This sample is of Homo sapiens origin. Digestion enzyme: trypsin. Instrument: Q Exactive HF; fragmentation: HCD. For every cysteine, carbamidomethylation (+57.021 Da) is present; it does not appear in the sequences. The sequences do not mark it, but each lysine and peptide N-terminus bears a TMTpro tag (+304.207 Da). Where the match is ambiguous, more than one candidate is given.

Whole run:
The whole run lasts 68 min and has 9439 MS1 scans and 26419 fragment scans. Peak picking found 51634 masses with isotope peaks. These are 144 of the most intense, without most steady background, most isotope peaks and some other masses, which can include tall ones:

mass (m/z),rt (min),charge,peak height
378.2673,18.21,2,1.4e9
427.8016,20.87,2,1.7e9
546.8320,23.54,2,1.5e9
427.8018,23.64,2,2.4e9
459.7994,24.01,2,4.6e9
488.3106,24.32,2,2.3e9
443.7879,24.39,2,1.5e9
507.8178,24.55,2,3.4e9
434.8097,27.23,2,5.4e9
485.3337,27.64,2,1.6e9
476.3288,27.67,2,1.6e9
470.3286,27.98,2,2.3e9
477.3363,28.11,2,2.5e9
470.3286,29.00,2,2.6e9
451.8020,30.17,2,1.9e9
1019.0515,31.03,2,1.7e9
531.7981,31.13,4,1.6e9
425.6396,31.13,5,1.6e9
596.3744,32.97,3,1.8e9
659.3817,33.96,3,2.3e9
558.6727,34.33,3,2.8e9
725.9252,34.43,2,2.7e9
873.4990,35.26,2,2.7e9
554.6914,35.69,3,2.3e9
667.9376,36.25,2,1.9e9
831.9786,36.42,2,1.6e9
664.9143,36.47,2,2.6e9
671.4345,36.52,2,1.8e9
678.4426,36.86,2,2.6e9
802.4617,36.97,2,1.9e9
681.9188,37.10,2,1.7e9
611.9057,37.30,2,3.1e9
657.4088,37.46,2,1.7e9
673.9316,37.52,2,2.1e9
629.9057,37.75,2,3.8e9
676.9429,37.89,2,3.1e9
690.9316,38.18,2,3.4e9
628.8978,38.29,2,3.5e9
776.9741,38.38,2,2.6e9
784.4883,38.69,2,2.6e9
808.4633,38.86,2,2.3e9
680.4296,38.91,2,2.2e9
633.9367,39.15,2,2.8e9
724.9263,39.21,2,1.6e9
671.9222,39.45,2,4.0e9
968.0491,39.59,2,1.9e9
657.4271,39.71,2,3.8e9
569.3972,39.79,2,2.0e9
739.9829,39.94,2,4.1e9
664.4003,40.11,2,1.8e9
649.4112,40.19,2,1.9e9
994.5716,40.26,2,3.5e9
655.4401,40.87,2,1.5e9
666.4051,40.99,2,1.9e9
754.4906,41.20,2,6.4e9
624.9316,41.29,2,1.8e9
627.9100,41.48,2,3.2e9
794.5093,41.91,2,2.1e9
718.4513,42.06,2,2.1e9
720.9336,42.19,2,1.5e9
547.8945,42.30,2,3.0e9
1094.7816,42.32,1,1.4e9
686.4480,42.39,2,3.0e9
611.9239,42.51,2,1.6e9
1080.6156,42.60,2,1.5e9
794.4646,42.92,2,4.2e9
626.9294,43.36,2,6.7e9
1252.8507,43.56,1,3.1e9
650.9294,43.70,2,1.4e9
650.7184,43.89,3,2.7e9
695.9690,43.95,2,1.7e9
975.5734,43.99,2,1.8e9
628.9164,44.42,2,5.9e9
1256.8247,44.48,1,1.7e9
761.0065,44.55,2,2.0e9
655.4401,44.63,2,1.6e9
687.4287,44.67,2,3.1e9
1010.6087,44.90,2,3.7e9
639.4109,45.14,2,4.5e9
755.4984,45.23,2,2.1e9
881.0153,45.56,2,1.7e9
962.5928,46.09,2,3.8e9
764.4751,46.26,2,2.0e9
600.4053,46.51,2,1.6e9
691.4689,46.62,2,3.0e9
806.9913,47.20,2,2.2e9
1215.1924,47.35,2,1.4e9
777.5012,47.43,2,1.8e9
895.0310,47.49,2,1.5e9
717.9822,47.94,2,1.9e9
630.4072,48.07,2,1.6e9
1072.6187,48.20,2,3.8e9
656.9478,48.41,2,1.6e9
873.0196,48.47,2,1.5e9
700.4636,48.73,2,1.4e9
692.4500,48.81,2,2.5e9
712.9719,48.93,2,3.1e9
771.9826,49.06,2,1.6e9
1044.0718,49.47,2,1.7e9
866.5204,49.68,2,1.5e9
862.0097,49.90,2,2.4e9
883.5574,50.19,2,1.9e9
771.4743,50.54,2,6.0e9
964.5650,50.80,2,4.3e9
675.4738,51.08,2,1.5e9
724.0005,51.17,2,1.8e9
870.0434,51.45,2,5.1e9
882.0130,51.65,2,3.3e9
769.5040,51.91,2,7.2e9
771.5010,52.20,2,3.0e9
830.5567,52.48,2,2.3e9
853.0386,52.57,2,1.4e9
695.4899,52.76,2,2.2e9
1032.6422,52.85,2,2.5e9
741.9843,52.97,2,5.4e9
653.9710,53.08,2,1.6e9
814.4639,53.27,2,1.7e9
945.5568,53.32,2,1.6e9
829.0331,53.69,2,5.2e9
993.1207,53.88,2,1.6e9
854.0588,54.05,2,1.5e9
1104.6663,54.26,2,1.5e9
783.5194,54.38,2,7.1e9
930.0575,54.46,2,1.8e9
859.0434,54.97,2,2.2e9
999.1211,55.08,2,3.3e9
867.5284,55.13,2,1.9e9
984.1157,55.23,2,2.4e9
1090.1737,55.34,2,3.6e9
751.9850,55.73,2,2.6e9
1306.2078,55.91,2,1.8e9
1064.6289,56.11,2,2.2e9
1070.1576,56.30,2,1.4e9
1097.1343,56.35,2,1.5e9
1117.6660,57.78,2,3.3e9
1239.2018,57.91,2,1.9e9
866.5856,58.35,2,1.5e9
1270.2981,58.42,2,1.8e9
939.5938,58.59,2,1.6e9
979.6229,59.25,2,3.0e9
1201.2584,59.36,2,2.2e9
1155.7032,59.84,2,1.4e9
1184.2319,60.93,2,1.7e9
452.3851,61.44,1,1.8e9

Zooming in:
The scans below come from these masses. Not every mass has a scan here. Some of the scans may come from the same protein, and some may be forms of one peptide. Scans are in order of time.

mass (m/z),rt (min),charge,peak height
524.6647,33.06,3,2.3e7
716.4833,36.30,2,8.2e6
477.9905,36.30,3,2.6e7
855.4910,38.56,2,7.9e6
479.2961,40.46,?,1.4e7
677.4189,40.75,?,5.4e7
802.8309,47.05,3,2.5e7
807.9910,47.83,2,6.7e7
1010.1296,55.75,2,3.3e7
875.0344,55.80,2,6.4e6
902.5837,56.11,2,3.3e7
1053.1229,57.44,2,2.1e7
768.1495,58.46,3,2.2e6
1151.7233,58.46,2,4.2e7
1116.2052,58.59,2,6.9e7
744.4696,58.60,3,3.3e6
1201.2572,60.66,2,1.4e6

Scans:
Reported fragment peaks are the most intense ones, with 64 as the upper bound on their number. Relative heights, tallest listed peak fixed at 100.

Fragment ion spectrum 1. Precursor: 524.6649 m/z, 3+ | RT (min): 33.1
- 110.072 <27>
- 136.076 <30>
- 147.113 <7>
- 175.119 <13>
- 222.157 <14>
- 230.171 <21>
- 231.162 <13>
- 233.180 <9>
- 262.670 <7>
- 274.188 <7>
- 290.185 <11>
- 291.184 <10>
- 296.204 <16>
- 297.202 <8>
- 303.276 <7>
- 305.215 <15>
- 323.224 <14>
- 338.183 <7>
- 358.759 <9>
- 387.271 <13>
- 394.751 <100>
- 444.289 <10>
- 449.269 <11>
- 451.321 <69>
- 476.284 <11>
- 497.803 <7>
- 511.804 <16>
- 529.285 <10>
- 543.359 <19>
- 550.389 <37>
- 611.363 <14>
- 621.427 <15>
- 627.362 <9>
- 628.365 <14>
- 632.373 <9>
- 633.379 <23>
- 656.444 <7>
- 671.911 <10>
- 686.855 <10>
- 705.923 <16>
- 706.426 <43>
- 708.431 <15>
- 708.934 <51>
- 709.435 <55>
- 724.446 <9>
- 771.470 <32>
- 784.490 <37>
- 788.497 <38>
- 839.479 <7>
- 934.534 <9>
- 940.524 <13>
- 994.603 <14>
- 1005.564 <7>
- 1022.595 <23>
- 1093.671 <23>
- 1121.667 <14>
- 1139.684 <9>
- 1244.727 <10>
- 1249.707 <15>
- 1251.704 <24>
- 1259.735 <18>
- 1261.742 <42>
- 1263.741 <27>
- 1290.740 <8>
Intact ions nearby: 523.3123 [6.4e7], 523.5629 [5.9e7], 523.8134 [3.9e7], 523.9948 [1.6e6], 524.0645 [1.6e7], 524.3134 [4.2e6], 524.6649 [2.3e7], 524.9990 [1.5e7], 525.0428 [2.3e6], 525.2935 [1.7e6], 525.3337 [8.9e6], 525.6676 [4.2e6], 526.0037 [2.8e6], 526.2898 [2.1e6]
Leading candidate: RVIDYAVK (high, 99%)
Source protein: Electron transfer flavoprotein subunit beta (ETFB, P38117)
Identified fragments: y(1) = 451.32 | y(2) = 550.39 | y(3) = 621.43 | y(4) = 784.49 | b(1)++ = 231.16 | b(4) = 788.50 | b(4)++ = 394.75 | b(5)++ = 476.28 | b(6) = 1022.60 | b(6)++ = 511.80 | b(7) = 1121.67 | y(6)-H2O++ = 497.80 | b(2)-NH3 = 543.36 | b(3)-NH3 = 656.44 | b(4)-NH3 = 771.47 | b(5)-NH3 = 934.53 | b(6)-NH3 = 1005.56 | a(6) = 994.60 | a(7) = 1093.67 | Y immonium = 136.08 | tag ion = 305.22

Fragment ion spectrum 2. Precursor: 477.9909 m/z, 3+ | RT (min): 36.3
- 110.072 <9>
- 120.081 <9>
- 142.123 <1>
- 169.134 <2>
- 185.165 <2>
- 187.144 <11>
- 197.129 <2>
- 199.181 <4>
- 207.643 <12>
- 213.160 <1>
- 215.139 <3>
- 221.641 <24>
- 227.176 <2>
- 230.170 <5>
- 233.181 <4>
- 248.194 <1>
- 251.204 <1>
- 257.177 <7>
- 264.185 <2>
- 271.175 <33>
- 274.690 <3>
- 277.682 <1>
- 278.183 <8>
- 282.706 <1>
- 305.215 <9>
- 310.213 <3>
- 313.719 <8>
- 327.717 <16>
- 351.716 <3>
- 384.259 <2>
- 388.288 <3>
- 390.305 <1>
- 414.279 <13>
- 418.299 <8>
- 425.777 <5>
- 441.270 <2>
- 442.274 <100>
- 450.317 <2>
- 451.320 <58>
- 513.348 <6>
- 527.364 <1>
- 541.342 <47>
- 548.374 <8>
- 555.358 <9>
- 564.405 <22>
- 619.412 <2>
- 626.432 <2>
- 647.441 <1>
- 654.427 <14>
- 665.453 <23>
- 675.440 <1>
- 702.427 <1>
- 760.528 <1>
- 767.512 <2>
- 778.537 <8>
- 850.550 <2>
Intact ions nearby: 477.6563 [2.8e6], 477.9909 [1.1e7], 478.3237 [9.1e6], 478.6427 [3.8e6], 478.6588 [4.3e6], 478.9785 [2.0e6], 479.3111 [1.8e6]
Leading candidate: HVLLTLK (fairly high, 85%) / HVLLTIK (very low, 15%)
Leucine and isoleucine cannot be told apart here.
Source protein: Neurofibromin (NF1, P21359) (or a close relative)
Identified fragments for the leading candidate: y(1) = 451.32 | y(2) = 564.41 | y(2)++ = 282.71 | y(3) = 665.45 | y(4) = 778.54 | b(1) = 442.27 | b(1)++ = 221.64 | b(2) = 541.34 | b(2)++ = 271.18 | b(3) = 654.43 | b(3)++ = 327.72 | b(4) = 767.51 | b(4)++ = 384.26 | y(3)-H2O = 647.44 | y(4)-H2O = 760.53 | b(5)-H2O = 850.55 | b(5)-H2O++ = 425.78 | a(1) = 414.28 | a(2) = 513.35 | a(3) = 626.43 | internal-VL-CO = 185.17 | internal-LT-CO = 187.14 | internal-LT-H2O = 197.13 | internal-LL-CO = 199.18 | internal-VL = 213.16 | internal-LT = 215.14 | internal-LL = 227.18 | H immonium = 110.07 | tag ion = 305.22

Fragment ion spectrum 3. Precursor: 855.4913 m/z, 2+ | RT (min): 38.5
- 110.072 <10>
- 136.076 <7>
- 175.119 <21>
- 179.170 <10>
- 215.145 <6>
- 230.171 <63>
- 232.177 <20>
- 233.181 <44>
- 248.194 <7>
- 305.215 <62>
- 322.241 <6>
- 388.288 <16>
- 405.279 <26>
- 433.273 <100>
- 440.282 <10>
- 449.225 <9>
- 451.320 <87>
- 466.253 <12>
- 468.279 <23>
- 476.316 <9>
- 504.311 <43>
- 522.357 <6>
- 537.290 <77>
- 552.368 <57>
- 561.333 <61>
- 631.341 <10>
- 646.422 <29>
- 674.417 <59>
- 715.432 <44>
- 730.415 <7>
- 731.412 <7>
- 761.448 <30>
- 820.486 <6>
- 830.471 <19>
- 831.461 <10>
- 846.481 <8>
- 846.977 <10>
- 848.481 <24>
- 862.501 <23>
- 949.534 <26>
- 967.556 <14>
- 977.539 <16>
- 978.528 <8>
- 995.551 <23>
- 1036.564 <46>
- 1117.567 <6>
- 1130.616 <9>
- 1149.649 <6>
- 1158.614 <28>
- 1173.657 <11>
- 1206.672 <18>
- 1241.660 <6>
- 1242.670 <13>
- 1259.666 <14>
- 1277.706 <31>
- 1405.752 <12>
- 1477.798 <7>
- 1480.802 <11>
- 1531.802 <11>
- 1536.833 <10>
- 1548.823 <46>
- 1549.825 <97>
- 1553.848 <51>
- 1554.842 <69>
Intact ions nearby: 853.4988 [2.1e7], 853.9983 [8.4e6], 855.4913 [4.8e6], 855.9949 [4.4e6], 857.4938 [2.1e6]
Leading candidate: QAGISSFYTK (high, 99%)
Source protein: Integrin alpha-4 (ITGA4, P13612)
Identified fragments: y(1) = 451.32 | y(2) = 552.37 | y(3) = 715.43 | y(4) = 862.50 | y(5) = 949.53 | y(6) = 1036.56 | y(7) = 1149.65 | y(8) = 1206.67 | y(9) = 1277.71 | b(1) = 433.27 | b(2) = 504.31 | b(3) = 561.33 | b(4) = 674.42 | b(5) = 761.45 | b(6) = 848.48 | b(7) = 995.55 | b(8) = 1158.61 | b(9) = 1259.67 | b(6)-H2O = 830.47 | b(6)-NH3 = 831.46 | b(7)-H2O = 977.54 | b(7)-NH3 = 978.53 | b(9)-H2O = 1241.66 | a(1) = 405.28 | a(2) = 476.32 | a(4) = 646.42 | a(6) = 820.49 | a(7) = 967.56 | a(8) = 1130.62 | parent-H2O++ = 846.48 | parent-NH3++ = 846.98 | Y immonium = 136.08 | tag ion = 305.22

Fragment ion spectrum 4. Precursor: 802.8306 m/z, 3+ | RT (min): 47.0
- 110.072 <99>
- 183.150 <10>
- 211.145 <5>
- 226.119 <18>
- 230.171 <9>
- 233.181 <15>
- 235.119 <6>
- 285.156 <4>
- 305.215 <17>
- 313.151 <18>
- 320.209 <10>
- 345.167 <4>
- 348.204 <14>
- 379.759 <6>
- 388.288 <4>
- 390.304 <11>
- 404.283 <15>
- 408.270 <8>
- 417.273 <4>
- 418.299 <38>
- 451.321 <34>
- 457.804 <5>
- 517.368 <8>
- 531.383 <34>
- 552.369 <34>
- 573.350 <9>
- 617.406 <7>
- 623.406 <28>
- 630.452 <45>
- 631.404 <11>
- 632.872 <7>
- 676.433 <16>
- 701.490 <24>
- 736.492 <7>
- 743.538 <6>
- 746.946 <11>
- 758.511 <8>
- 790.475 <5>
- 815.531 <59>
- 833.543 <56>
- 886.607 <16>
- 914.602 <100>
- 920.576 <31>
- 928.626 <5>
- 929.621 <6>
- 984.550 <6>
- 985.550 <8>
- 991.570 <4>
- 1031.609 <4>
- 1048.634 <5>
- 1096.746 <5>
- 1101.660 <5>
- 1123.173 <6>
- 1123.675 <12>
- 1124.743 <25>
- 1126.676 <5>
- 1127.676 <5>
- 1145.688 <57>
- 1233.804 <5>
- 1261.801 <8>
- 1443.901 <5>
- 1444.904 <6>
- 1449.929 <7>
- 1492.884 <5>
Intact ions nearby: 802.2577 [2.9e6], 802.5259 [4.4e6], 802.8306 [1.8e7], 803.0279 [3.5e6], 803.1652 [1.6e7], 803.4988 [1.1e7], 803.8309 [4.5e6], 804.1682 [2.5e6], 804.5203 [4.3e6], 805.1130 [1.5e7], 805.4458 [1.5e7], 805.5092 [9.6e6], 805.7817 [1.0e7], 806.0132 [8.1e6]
Leading candidate: LLVAGGVPLHPQSPLATK (high, 99%)
Source protein: Histone deacetylase 9 (HDAC9, Q9UKV0)
Identified fragments: y(1) = 451.32 | y(2) = 552.37 | y(3) = 623.41 | y(4) = 736.49 | y(5) = 833.54 | y(5)++ = 417.27 | y(6) = 920.58 | y(7) = 1048.63 | y(8) = 1145.69 | y(8)++ = 573.35 | y(11) = 1492.88 | y(11)++ = 746.95 | b(1) = 418.30 | b(2) = 531.38 | b(3) = 630.45 | b(4) = 701.49 | b(5) = 758.51 | b(6) = 815.53 | b(7) = 914.60 | b(9) = 1124.74 | b(10) = 1261.80 | b(10)++ = 631.40 | y(5)-H2O++ = 408.27 | y(7)-NH3 = 1031.61 | y(8)-H2O = 1127.68 | y(9)-H2O++ = 632.87 | a(1) = 390.30 | a(7) = 886.61 | a(9) = 1096.75 | a(10) = 1233.80 | internal-PL-CO = 183.15 | internal-PL = 211.15 | internal-PQ = 226.12 | internal-HP = 235.12 | internal-VAGG = 285.16 | internal-PQS = 313.15 | internal-PLH = 348.20 | H immonium = 110.07 | tag ion = 305.22

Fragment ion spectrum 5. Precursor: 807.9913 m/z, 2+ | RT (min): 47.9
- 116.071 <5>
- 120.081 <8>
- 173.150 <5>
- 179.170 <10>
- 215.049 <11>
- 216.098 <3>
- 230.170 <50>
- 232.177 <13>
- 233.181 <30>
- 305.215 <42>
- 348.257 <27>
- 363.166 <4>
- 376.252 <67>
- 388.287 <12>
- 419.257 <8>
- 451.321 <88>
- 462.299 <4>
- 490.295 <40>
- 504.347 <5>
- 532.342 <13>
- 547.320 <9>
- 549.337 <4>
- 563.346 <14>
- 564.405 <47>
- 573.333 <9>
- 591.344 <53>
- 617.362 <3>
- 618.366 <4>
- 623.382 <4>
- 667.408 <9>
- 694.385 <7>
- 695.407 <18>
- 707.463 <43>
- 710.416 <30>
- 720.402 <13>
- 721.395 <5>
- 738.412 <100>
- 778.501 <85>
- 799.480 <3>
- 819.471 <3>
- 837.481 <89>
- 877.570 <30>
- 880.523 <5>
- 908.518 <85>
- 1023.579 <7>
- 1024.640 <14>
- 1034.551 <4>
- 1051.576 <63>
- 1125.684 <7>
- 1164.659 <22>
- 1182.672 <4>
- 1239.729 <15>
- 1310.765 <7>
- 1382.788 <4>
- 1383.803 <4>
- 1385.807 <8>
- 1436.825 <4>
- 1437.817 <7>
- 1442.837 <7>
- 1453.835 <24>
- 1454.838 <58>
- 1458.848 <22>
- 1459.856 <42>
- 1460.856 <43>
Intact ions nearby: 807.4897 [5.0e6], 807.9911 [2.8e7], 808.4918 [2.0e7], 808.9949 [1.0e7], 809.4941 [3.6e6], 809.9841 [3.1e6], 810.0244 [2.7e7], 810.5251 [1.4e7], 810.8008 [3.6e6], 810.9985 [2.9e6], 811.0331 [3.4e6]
Leading candidate: ANTFVAE[Methyl]LK (fairly high, 90%)
Source protein: Malate dehydrogenase, mitochondrial (MDH2, P40926)
Identified fragments: y(1) = 451.32 | y(2) = 564.41 | y(3) = 707.46 | y(4) = 778.50 | y(5) = 877.57 | y(6) = 1024.64 | y(7) = 1125.68 | y(7)++ = 563.35 | y(8) = 1239.73 | b(1) = 376.25 | b(2) = 490.30 | b(3) = 591.34 | b(4) = 738.41 | b(5) = 837.48 | b(6) = 908.52 | b(7) = 1051.58 | b(8) = 1164.66 | b(3)-H2O = 573.33 | b(4)-H2O = 720.40 | b(5)-H2O = 819.47 | b(7)-NH3 = 1034.55 | a(1) = 348.26 | a(2) = 462.30 | a(4) = 710.42 | a(6) = 880.52 | a(7) = 1023.58 | parent-NH3++ = 799.48 | internal-NT = 216.10 | internal-NTF = 363.17 | F immonium = 120.08 | tag ion = 305.22

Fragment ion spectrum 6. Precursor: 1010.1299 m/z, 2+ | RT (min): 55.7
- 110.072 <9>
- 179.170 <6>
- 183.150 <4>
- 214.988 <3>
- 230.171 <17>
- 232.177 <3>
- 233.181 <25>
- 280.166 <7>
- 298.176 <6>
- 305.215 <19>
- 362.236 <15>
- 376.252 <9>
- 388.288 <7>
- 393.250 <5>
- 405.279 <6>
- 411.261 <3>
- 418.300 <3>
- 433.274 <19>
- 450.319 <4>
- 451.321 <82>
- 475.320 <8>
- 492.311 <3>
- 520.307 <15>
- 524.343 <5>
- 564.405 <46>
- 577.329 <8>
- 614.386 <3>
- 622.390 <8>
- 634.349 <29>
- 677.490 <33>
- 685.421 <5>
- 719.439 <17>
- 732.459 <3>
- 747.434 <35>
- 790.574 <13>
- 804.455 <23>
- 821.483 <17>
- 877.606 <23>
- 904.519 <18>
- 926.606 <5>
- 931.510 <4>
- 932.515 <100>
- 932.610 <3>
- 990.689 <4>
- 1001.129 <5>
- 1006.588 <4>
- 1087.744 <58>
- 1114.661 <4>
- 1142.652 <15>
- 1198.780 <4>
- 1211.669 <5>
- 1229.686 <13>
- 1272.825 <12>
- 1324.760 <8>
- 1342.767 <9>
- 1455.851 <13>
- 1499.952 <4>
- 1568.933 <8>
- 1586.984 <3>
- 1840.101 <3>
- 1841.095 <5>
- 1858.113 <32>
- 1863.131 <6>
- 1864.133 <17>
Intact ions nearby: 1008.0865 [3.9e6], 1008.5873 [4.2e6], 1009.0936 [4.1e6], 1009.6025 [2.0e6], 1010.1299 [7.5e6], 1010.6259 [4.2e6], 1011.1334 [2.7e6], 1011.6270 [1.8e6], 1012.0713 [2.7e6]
Leading candidate: GASGGIGQPLSLLLK (high, 99%)
Source protein: Malate dehydrogenase, mitochondrial (MDH2, P40926)
Identified fragments: y(1) = 451.32 | y(2) = 564.41 | y(3) = 677.49 | y(4) = 790.57 | y(5) = 877.61 | y(6) = 990.69 | y(7) = 1087.74 | y(9) = 1272.83 | y(12) = 1499.95 | y(13) = 1586.98 | b(1) = 362.24 | b(2) = 433.27 | b(3) = 520.31 | b(4) = 577.33 | b(5) = 634.35 | b(6) = 747.43 | b(7) = 804.46 | b(8) = 932.52 | b(10) = 1142.65 | b(11) = 1229.69 | b(12) = 1342.77 | b(13) = 1455.85 | b(14) = 1568.93 | y(8)-NH3 = 1198.78 | b(11)-H2O = 1211.67 | b(12)-H2O = 1324.76 | a(2) = 405.28 | a(3) = 492.31 | a(6) = 719.44 | a(8) = 904.52 | a(10) = 1114.66 | parent-H2O++ = 1001.13 | internal-PLS-H2O = 280.17 | internal-PLS = 298.18 | internal-PLSL = 411.26 | internal-PLSLL = 524.34 | tag ion = 305.22

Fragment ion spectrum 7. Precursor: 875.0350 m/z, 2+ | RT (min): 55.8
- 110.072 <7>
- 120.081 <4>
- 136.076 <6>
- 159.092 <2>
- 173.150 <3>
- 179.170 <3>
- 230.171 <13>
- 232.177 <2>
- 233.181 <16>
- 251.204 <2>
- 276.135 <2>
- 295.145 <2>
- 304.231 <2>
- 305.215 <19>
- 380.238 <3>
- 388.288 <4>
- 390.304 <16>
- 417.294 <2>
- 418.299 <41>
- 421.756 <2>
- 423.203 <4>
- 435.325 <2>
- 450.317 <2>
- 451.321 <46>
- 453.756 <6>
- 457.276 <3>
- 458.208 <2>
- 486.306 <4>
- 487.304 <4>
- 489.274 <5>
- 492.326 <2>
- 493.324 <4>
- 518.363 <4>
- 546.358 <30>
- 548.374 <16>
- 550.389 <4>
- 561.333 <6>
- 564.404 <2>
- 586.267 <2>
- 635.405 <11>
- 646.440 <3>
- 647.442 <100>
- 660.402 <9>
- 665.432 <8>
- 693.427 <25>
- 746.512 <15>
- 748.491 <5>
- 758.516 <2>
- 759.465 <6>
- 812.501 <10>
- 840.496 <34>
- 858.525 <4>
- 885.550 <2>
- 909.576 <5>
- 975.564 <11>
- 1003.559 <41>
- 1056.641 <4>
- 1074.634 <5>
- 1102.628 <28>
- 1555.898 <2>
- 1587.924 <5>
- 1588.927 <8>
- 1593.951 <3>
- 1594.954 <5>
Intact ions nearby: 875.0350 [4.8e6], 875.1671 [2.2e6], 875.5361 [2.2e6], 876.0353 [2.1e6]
Leading candidate: LQFFYVPVK (high, 99%)
Source protein: Phosphoinositide 3-kinase regulatory subunit 5 (PIK3R5, Q8WYR1)
Identified fragments: y(1) = 451.32 | y(2) = 550.39 | y(3) = 647.44 | y(4) = 746.51 | y(5) = 909.58 | y(6) = 1056.64 | b(1) = 418.30 | b(2) = 546.36 | b(3) = 693.43 | b(4) = 840.50 | b(5) = 1003.56 | b(6) = 1102.63 | a(1) = 390.30 | a(2) = 518.36 | a(3) = 665.43 | a(4) = 812.50 | a(5) = 975.56 | a(6) = 1074.63 | internal-QF = 276.14 | internal-FF = 295.15 | internal-QFF = 423.20 | internal-FFY = 458.21 | internal-QFFY = 586.27 | F immonium = 120.08 | Y immonium = 136.08 | tag ion = 305.22

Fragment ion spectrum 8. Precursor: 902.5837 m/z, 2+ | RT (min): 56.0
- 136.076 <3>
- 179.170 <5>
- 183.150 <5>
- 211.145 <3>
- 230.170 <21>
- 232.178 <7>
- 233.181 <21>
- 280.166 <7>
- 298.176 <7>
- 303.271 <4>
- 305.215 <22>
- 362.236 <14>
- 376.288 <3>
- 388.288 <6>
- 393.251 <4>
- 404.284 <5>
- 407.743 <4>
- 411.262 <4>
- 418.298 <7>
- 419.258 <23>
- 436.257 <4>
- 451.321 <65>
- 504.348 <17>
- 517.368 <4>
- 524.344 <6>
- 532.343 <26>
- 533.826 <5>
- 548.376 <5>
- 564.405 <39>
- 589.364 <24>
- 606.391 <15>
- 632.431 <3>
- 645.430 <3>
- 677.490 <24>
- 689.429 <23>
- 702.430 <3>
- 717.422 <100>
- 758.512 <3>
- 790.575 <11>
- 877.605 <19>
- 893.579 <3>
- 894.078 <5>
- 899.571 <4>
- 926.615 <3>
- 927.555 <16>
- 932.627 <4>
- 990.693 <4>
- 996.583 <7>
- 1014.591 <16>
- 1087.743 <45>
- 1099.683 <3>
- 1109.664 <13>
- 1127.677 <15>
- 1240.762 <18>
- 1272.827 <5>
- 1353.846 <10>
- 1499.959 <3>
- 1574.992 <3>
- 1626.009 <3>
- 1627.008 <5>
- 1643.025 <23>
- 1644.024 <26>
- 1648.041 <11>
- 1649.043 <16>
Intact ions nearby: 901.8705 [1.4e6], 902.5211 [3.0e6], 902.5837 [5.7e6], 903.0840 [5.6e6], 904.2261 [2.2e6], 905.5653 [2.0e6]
Against scan 6, the neutral mass is about 215.09 Da lighter. Shared peaks include scan 6's y(1), y(2), y(3), y(4), y(5), y(6), y(7) and y(9). Shifted by that mass: scan 6's b(5) to 419.26 (b(2) here), b(6) to 532.34 (b(3) here), b(7) to 589.36 (b(4) here), b(8) to 717.42 (b(5) here), b(10) to 927.56 (b(7) here).
Leading candidate: GGIGQPLSLLLK (high, 99%)
Source protein: Malate dehydrogenase, mitochondrial (MDH2, P40926)
Identified fragments: y(1) = 451.32 | y(2) = 564.41 | y(3) = 677.49 | y(4) = 790.58 | y(5) = 877.61 | y(6) = 990.69 | y(7) = 1087.74 | y(9) = 1272.83 | b(1) = 362.24 | b(2) = 419.26 | b(3) = 532.34 | b(4) = 589.36 | b(5) = 717.42 | b(7) = 927.56 | b(8) = 1014.59 | b(9) = 1127.68 | b(10) = 1240.76 | b(11) = 1353.85 | b(8)-H2O = 996.58 | b(9)-H2O = 1109.66 | a(3) = 504.35 | a(5) = 689.43 | a(7) = 899.57 | a(9) = 1099.68 | parent-H2O++ = 893.58 | parent-NH3++ = 894.08 | internal-PL-CO = 183.15 | internal-PL = 211.15 | internal-PLS-H2O = 280.17 | internal-PLS = 298.18 | internal-PLSL = 411.26 | internal-PLSLL = 524.34 | tag ion = 305.22

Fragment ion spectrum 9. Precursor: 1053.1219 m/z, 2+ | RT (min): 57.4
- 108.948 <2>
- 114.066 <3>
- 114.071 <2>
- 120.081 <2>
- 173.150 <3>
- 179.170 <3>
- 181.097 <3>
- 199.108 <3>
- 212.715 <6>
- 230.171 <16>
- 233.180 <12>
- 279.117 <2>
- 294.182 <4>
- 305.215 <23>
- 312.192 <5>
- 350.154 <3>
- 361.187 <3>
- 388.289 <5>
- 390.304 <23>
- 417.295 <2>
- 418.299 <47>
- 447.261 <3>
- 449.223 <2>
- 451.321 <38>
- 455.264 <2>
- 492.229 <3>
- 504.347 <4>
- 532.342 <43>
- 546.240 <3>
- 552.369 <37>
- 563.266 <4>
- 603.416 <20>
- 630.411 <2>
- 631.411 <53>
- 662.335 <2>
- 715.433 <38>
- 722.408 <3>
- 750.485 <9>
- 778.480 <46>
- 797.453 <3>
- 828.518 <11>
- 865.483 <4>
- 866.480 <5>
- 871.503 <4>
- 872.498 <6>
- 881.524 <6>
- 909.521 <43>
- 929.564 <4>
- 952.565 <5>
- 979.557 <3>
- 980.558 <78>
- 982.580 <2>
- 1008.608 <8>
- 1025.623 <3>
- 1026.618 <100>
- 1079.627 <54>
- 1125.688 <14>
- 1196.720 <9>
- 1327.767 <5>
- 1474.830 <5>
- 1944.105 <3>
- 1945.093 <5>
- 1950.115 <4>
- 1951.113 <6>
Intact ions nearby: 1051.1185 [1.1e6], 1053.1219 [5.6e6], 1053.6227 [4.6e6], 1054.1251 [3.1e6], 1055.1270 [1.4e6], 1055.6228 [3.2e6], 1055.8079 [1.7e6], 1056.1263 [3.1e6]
Leading candidate: INVFMAVPTIYTK (high, 99%)
Source protein: Malonate--CoA ligase ACSF3, mitochondrial (ACSF3, Q4G176)
Identified fragments: y(1) = 451.32 | y(2) = 552.37 | y(3) = 715.43 | y(4) = 828.52 | y(5) = 929.56 | y(6) = 1026.62 | y(7) = 1125.69 | y(8) = 1196.72 | y(9) = 1327.77 | y(10) = 1474.83 | b(1) = 418.30 | b(2) = 532.34 | b(3) = 631.41 | b(4) = 778.48 | b(5) = 909.52 | b(6) = 980.56 | b(7) = 1079.63 | y(6)-H2O = 1008.61 | a(1) = 390.30 | a(2) = 504.35 | a(3) = 603.42 | a(4) = 750.49 | a(5) = 881.52 | a(6) = 952.57 | internal-PT-H2O = 181.10 | internal-PT = 199.11 | internal-FM = 279.12 | internal-PTI-H2O = 294.18 | internal-PTI = 312.19 | internal-FMA = 350.15 | internal-NVF = 361.19 | internal-VFMA = 449.22 | internal-NVFM = 492.23 | F immonium = 120.08 | tag ion = 305.22

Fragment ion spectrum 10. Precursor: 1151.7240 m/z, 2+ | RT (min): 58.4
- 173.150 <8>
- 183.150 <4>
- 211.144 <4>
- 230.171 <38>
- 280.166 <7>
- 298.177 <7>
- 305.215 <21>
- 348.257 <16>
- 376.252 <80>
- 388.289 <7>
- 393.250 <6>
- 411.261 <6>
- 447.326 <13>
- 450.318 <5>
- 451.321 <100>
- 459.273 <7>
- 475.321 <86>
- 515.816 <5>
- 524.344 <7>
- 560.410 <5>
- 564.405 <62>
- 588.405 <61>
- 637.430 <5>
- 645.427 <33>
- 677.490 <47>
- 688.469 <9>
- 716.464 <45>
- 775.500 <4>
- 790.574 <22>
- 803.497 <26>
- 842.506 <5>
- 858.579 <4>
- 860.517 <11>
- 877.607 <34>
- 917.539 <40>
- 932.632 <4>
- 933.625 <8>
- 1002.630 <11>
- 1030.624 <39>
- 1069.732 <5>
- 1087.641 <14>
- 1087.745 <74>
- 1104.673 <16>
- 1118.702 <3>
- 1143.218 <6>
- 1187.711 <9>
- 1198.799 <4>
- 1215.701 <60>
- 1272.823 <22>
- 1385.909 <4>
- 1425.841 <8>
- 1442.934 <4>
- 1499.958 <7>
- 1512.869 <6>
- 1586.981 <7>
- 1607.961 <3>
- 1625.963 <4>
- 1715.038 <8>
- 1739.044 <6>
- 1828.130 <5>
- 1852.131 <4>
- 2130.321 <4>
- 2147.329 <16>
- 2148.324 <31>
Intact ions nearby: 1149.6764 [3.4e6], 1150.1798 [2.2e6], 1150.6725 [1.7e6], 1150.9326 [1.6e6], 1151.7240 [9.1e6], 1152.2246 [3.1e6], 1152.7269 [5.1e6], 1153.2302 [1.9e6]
Against scan 6, the neutral mass is about 283.19 Da heavier. Shared peaks include scan 6's y(2), y(3), y(4), y(5), y(7), y(9), y(12) and y(13). Shifted by that mass: that scan's b(1) to 645.43 (b(4) here), b(2) to 716.46 (b(5) here), b(3) to 803.50 (b(6) here), b(4) to 860.52 (b(7) here), b(5) to 917.54 (b(8) here).
Leading candidate: AVLGASGGIGQPLSLLLK (high, 99%)
Source protein: Malate dehydrogenase, mitochondrial (MDH2, P40926)
Identified fragments: y(1) = 451.32 | y(2) = 564.41 | y(3) = 677.49 | y(4) = 790.57 | y(5) = 877.61 | y(7) = 1087.75 | y(9) = 1272.82 | y(10) = 1385.91 | y(11) = 1442.93 | y(12) = 1499.96 | y(13) = 1586.98 | y(15) = 1715.04 | y(16) = 1828.13 | b(1) = 376.25 | b(2) = 475.32 | b(3) = 588.41 | b(4) = 645.43 | b(5) = 716.46 | b(6) = 803.50 | b(7) = 860.52 | b(8) = 917.54 | b(9) = 1030.62 | b(10) = 1087.64 | b(11) = 1215.70 | b(13) = 1425.84 | b(14) = 1512.87 | b(15) = 1625.96 | b(16) = 1739.04 | b(17) = 1852.13 | y(7)-H2O = 1069.73 | b(7)-H2O = 842.51 | a(1) = 348.26 | a(2) = 447.33 | a(3) = 560.41 | a(5) = 688.47 | a(6) = 775.50 | a(9) = 1002.63 | a(11) = 1187.71 | parent-NH3++ = 1143.22 | internal-PL-CO = 183.15 | internal-PL = 211.14 | internal-PLS-H2O = 280.17 | internal-PLS = 298.18 | internal-PLSL = 411.26 | internal-PLSLL = 524.34 | internal-PLSLLL = 637.43 | tag ion = 305.22

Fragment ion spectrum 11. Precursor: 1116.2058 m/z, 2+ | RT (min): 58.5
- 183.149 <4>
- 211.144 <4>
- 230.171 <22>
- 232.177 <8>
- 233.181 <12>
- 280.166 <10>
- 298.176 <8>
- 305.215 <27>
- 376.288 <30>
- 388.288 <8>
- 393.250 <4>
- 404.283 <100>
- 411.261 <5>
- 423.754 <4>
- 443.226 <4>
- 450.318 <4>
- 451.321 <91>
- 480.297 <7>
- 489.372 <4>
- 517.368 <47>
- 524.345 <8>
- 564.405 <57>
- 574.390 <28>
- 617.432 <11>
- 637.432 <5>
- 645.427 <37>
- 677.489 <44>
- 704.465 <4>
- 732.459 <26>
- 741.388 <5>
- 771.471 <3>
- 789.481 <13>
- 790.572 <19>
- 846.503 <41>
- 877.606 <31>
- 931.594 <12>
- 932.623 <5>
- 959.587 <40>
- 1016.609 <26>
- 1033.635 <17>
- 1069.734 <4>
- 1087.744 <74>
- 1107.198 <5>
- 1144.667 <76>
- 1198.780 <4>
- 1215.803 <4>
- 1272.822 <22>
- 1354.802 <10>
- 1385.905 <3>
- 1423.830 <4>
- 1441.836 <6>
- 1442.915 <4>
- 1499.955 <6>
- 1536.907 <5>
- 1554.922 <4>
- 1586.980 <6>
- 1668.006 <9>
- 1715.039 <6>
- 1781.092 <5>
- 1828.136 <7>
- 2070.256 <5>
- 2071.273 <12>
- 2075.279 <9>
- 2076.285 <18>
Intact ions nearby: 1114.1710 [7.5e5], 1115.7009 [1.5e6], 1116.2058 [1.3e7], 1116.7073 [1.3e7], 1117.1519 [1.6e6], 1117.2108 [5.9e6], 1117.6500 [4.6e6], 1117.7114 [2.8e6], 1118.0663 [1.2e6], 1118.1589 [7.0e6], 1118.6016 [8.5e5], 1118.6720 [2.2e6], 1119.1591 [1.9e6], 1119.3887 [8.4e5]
Compared with scan 10, the neutral mass is about 71.04 Da lighter. The peaks in common include scan 10's y(5), y(7), y(9), y(10), y(12), y(13), y(15) and y(16). Shifted by that mass: that scan's b(2) to 404.28 (b(1) here), b(3) to 517.37 (b(2) here), b(4) to 574.39 (b(3) here), b(5) to 645.43 (b(4) here), b(6) to 732.46 (b(5) here).
Leading candidate: VLGASGGIGQPLSLLLK (high, 99%)
Source protein: Malate dehydrogenase, mitochondrial (MDH2, P40926)
Identified fragments: y(1) = 451.32 | y(2) = 564.41 | y(3) = 677.49 | y(4) = 790.57 | y(5) = 877.61 | y(7) = 1087.74 | y(8) = 1215.80 | y(9) = 1272.82 | y(10) = 1385.91 | y(12) = 1499.96 | y(13) = 1586.98 | y(15) = 1715.04 | y(16) = 1828.14 | b(1) = 404.28 | b(2) = 517.37 | b(3) = 574.39 | b(4) = 645.43 | b(5) = 732.46 | b(6) = 789.48 | b(7) = 846.50 | b(8) = 959.59 | b(9) = 1016.61 | b(10) = 1144.67 | b(12) = 1354.80 | b(13) = 1441.84 | b(14) = 1554.92 | b(15) = 1668.01 | b(16) = 1781.09 | y(7)-H2O = 1069.73 | y(8)-NH3 = 1198.78 | b(6)-H2O = 771.47 | b(13)-H2O = 1423.83 | b(14)-H2O = 1536.91 | a(1) = 376.29 | a(2) = 489.37 | a(4) = 617.43 | a(5) = 704.47 | a(8) = 931.59 | parent-H2O++ = 1107.20 | internal-PL-CO = 183.15 | internal-PL = 211.14 | internal-PLS-H2O = 280.17 | internal-PLS = 298.18 | internal-PLSL = 411.26 | internal-PLSLL = 524.35 | internal-PLSLLL = 637.43 | tag ion = 305.22

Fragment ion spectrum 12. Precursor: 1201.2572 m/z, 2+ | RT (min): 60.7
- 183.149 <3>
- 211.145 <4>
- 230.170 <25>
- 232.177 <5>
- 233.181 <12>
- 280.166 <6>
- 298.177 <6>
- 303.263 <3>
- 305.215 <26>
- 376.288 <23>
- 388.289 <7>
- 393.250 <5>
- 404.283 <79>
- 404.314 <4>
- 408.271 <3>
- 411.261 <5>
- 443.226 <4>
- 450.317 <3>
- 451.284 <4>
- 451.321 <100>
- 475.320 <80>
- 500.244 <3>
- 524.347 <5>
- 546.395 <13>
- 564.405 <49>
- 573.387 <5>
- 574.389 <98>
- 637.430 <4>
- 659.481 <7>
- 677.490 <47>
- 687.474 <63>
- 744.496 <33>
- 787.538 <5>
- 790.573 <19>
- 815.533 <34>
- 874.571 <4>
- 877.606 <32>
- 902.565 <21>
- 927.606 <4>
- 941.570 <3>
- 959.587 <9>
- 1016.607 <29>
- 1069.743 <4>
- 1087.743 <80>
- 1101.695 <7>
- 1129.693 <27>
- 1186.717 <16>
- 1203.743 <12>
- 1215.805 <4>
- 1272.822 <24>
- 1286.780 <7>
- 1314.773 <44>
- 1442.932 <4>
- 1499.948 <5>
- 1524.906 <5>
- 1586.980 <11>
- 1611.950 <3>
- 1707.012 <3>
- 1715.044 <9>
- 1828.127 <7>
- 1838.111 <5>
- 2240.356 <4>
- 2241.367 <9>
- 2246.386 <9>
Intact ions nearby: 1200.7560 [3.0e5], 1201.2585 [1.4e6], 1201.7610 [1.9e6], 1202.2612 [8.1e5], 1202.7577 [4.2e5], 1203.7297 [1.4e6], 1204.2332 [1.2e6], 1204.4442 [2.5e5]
Relative to scan 10, the neutral mass is about 99.07 Da heavier. Recurring here: scan 10's y(5), y(7), y(9), y(11), y(12), y(13), y(15) and y(16). Moved by the same mass: scan 10's b(1) to 475.32 (b(2) here), b(2) to 574.39 (b(3) here), b(3) to 687.47 (b(4) here), b(4) to 744.50 (b(5) here), b(5) to 815.53 (b(6) here).
Leading candidate: VAVLGASGGIGQPLSLLLK (high, 99%)
Source protein: Malate dehydrogenase, mitochondrial (MDH2, P40926)
Identified fragments: y(1) = 451.32 | y(2) = 564.41 | y(3) = 677.49 | y(4) = 790.57 | y(5) = 877.61 | y(7) = 1087.74 | y(8) = 1215.81 | y(9) = 1272.82 | y(11) = 1442.93 | y(12) = 1499.95 | y(13) = 1586.98 | y(15) = 1715.04 | y(16) = 1828.13 | b(1) = 404.28 | b(2) = 475.32 | b(3) = 574.39 | b(4) = 687.47 | b(5) = 744.50 | b(6) = 815.53 | b(7) = 902.57 | b(8) = 959.59 | b(9) = 1016.61 | b(10) = 1129.69 | b(11) = 1186.72 | b(12) = 1314.77 | b(14) = 1524.91 | b(15) = 1611.95 | b(17) = 1838.11 | y(3)-H2O = 659.48 | b(8)-H2O = 941.57 | b(16)-H2O = 1707.01 | a(1) = 376.29 | a(3) = 546.40 | a(6) = 787.54 | a(7) = 874.57 | a(10) = 1101.70 | a(12) = 1286.78 | internal-PL-CO = 183.15 | internal-PL = 211.15 | internal-PLS-H2O = 280.17 | internal-PLS = 298.18 | internal-PLSL = 411.26 | internal-PLSLL = 524.35 | internal-PLSLLL = 637.43 | tag ion = 305.22

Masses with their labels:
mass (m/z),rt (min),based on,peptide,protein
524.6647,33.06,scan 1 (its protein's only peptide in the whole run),RVIDYAVK,ETFB (rests on one peptide)
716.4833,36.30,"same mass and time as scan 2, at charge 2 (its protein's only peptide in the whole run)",HVLLTLK,NF1 (or a close relative) (rests on one peptide)
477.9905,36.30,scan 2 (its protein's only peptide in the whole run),HVLLTLK,NF1 (or a close relative) (rests on one peptide)
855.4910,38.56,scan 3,QAGISSFYTK,ITGA4
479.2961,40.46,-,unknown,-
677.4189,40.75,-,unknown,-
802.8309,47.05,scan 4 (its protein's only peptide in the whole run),LLVAGGVPLHPQSPLATK,HDAC9 (rests on one peptide)
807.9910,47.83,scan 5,ANTFVAE[Methyl]LK,MDH2
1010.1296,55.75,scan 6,GASGGIGQPLSLLLK,MDH2
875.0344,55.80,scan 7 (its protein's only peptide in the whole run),LQFFYVPVK,PIK3R5 (rests on one peptide)
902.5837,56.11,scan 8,GGIGQPLSLLLK,MDH2
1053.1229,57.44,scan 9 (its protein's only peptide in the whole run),INVFMAVPTIYTK,ACSF3 (rests on one peptide)
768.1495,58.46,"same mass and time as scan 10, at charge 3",AVLGASGGIGQPLSLLLK,MDH2
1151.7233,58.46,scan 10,AVLGASGGIGQPLSLLLK,MDH2
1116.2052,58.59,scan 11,VLGASGGIGQPLSLLLK,MDH2
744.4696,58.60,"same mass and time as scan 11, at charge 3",VLGASGGIGQPLSLLLK,MDH2
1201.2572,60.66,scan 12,VAVLGASGGIGQPLSLLLK,MDH2

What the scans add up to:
- Scans 5, 6, 8, 10, 11 and 12: 6 peptides of Malate dehydrogenase, mitochondrial (MDH2, P40926). These scans cover residues 27-45 and 177-185 of its 338 residues.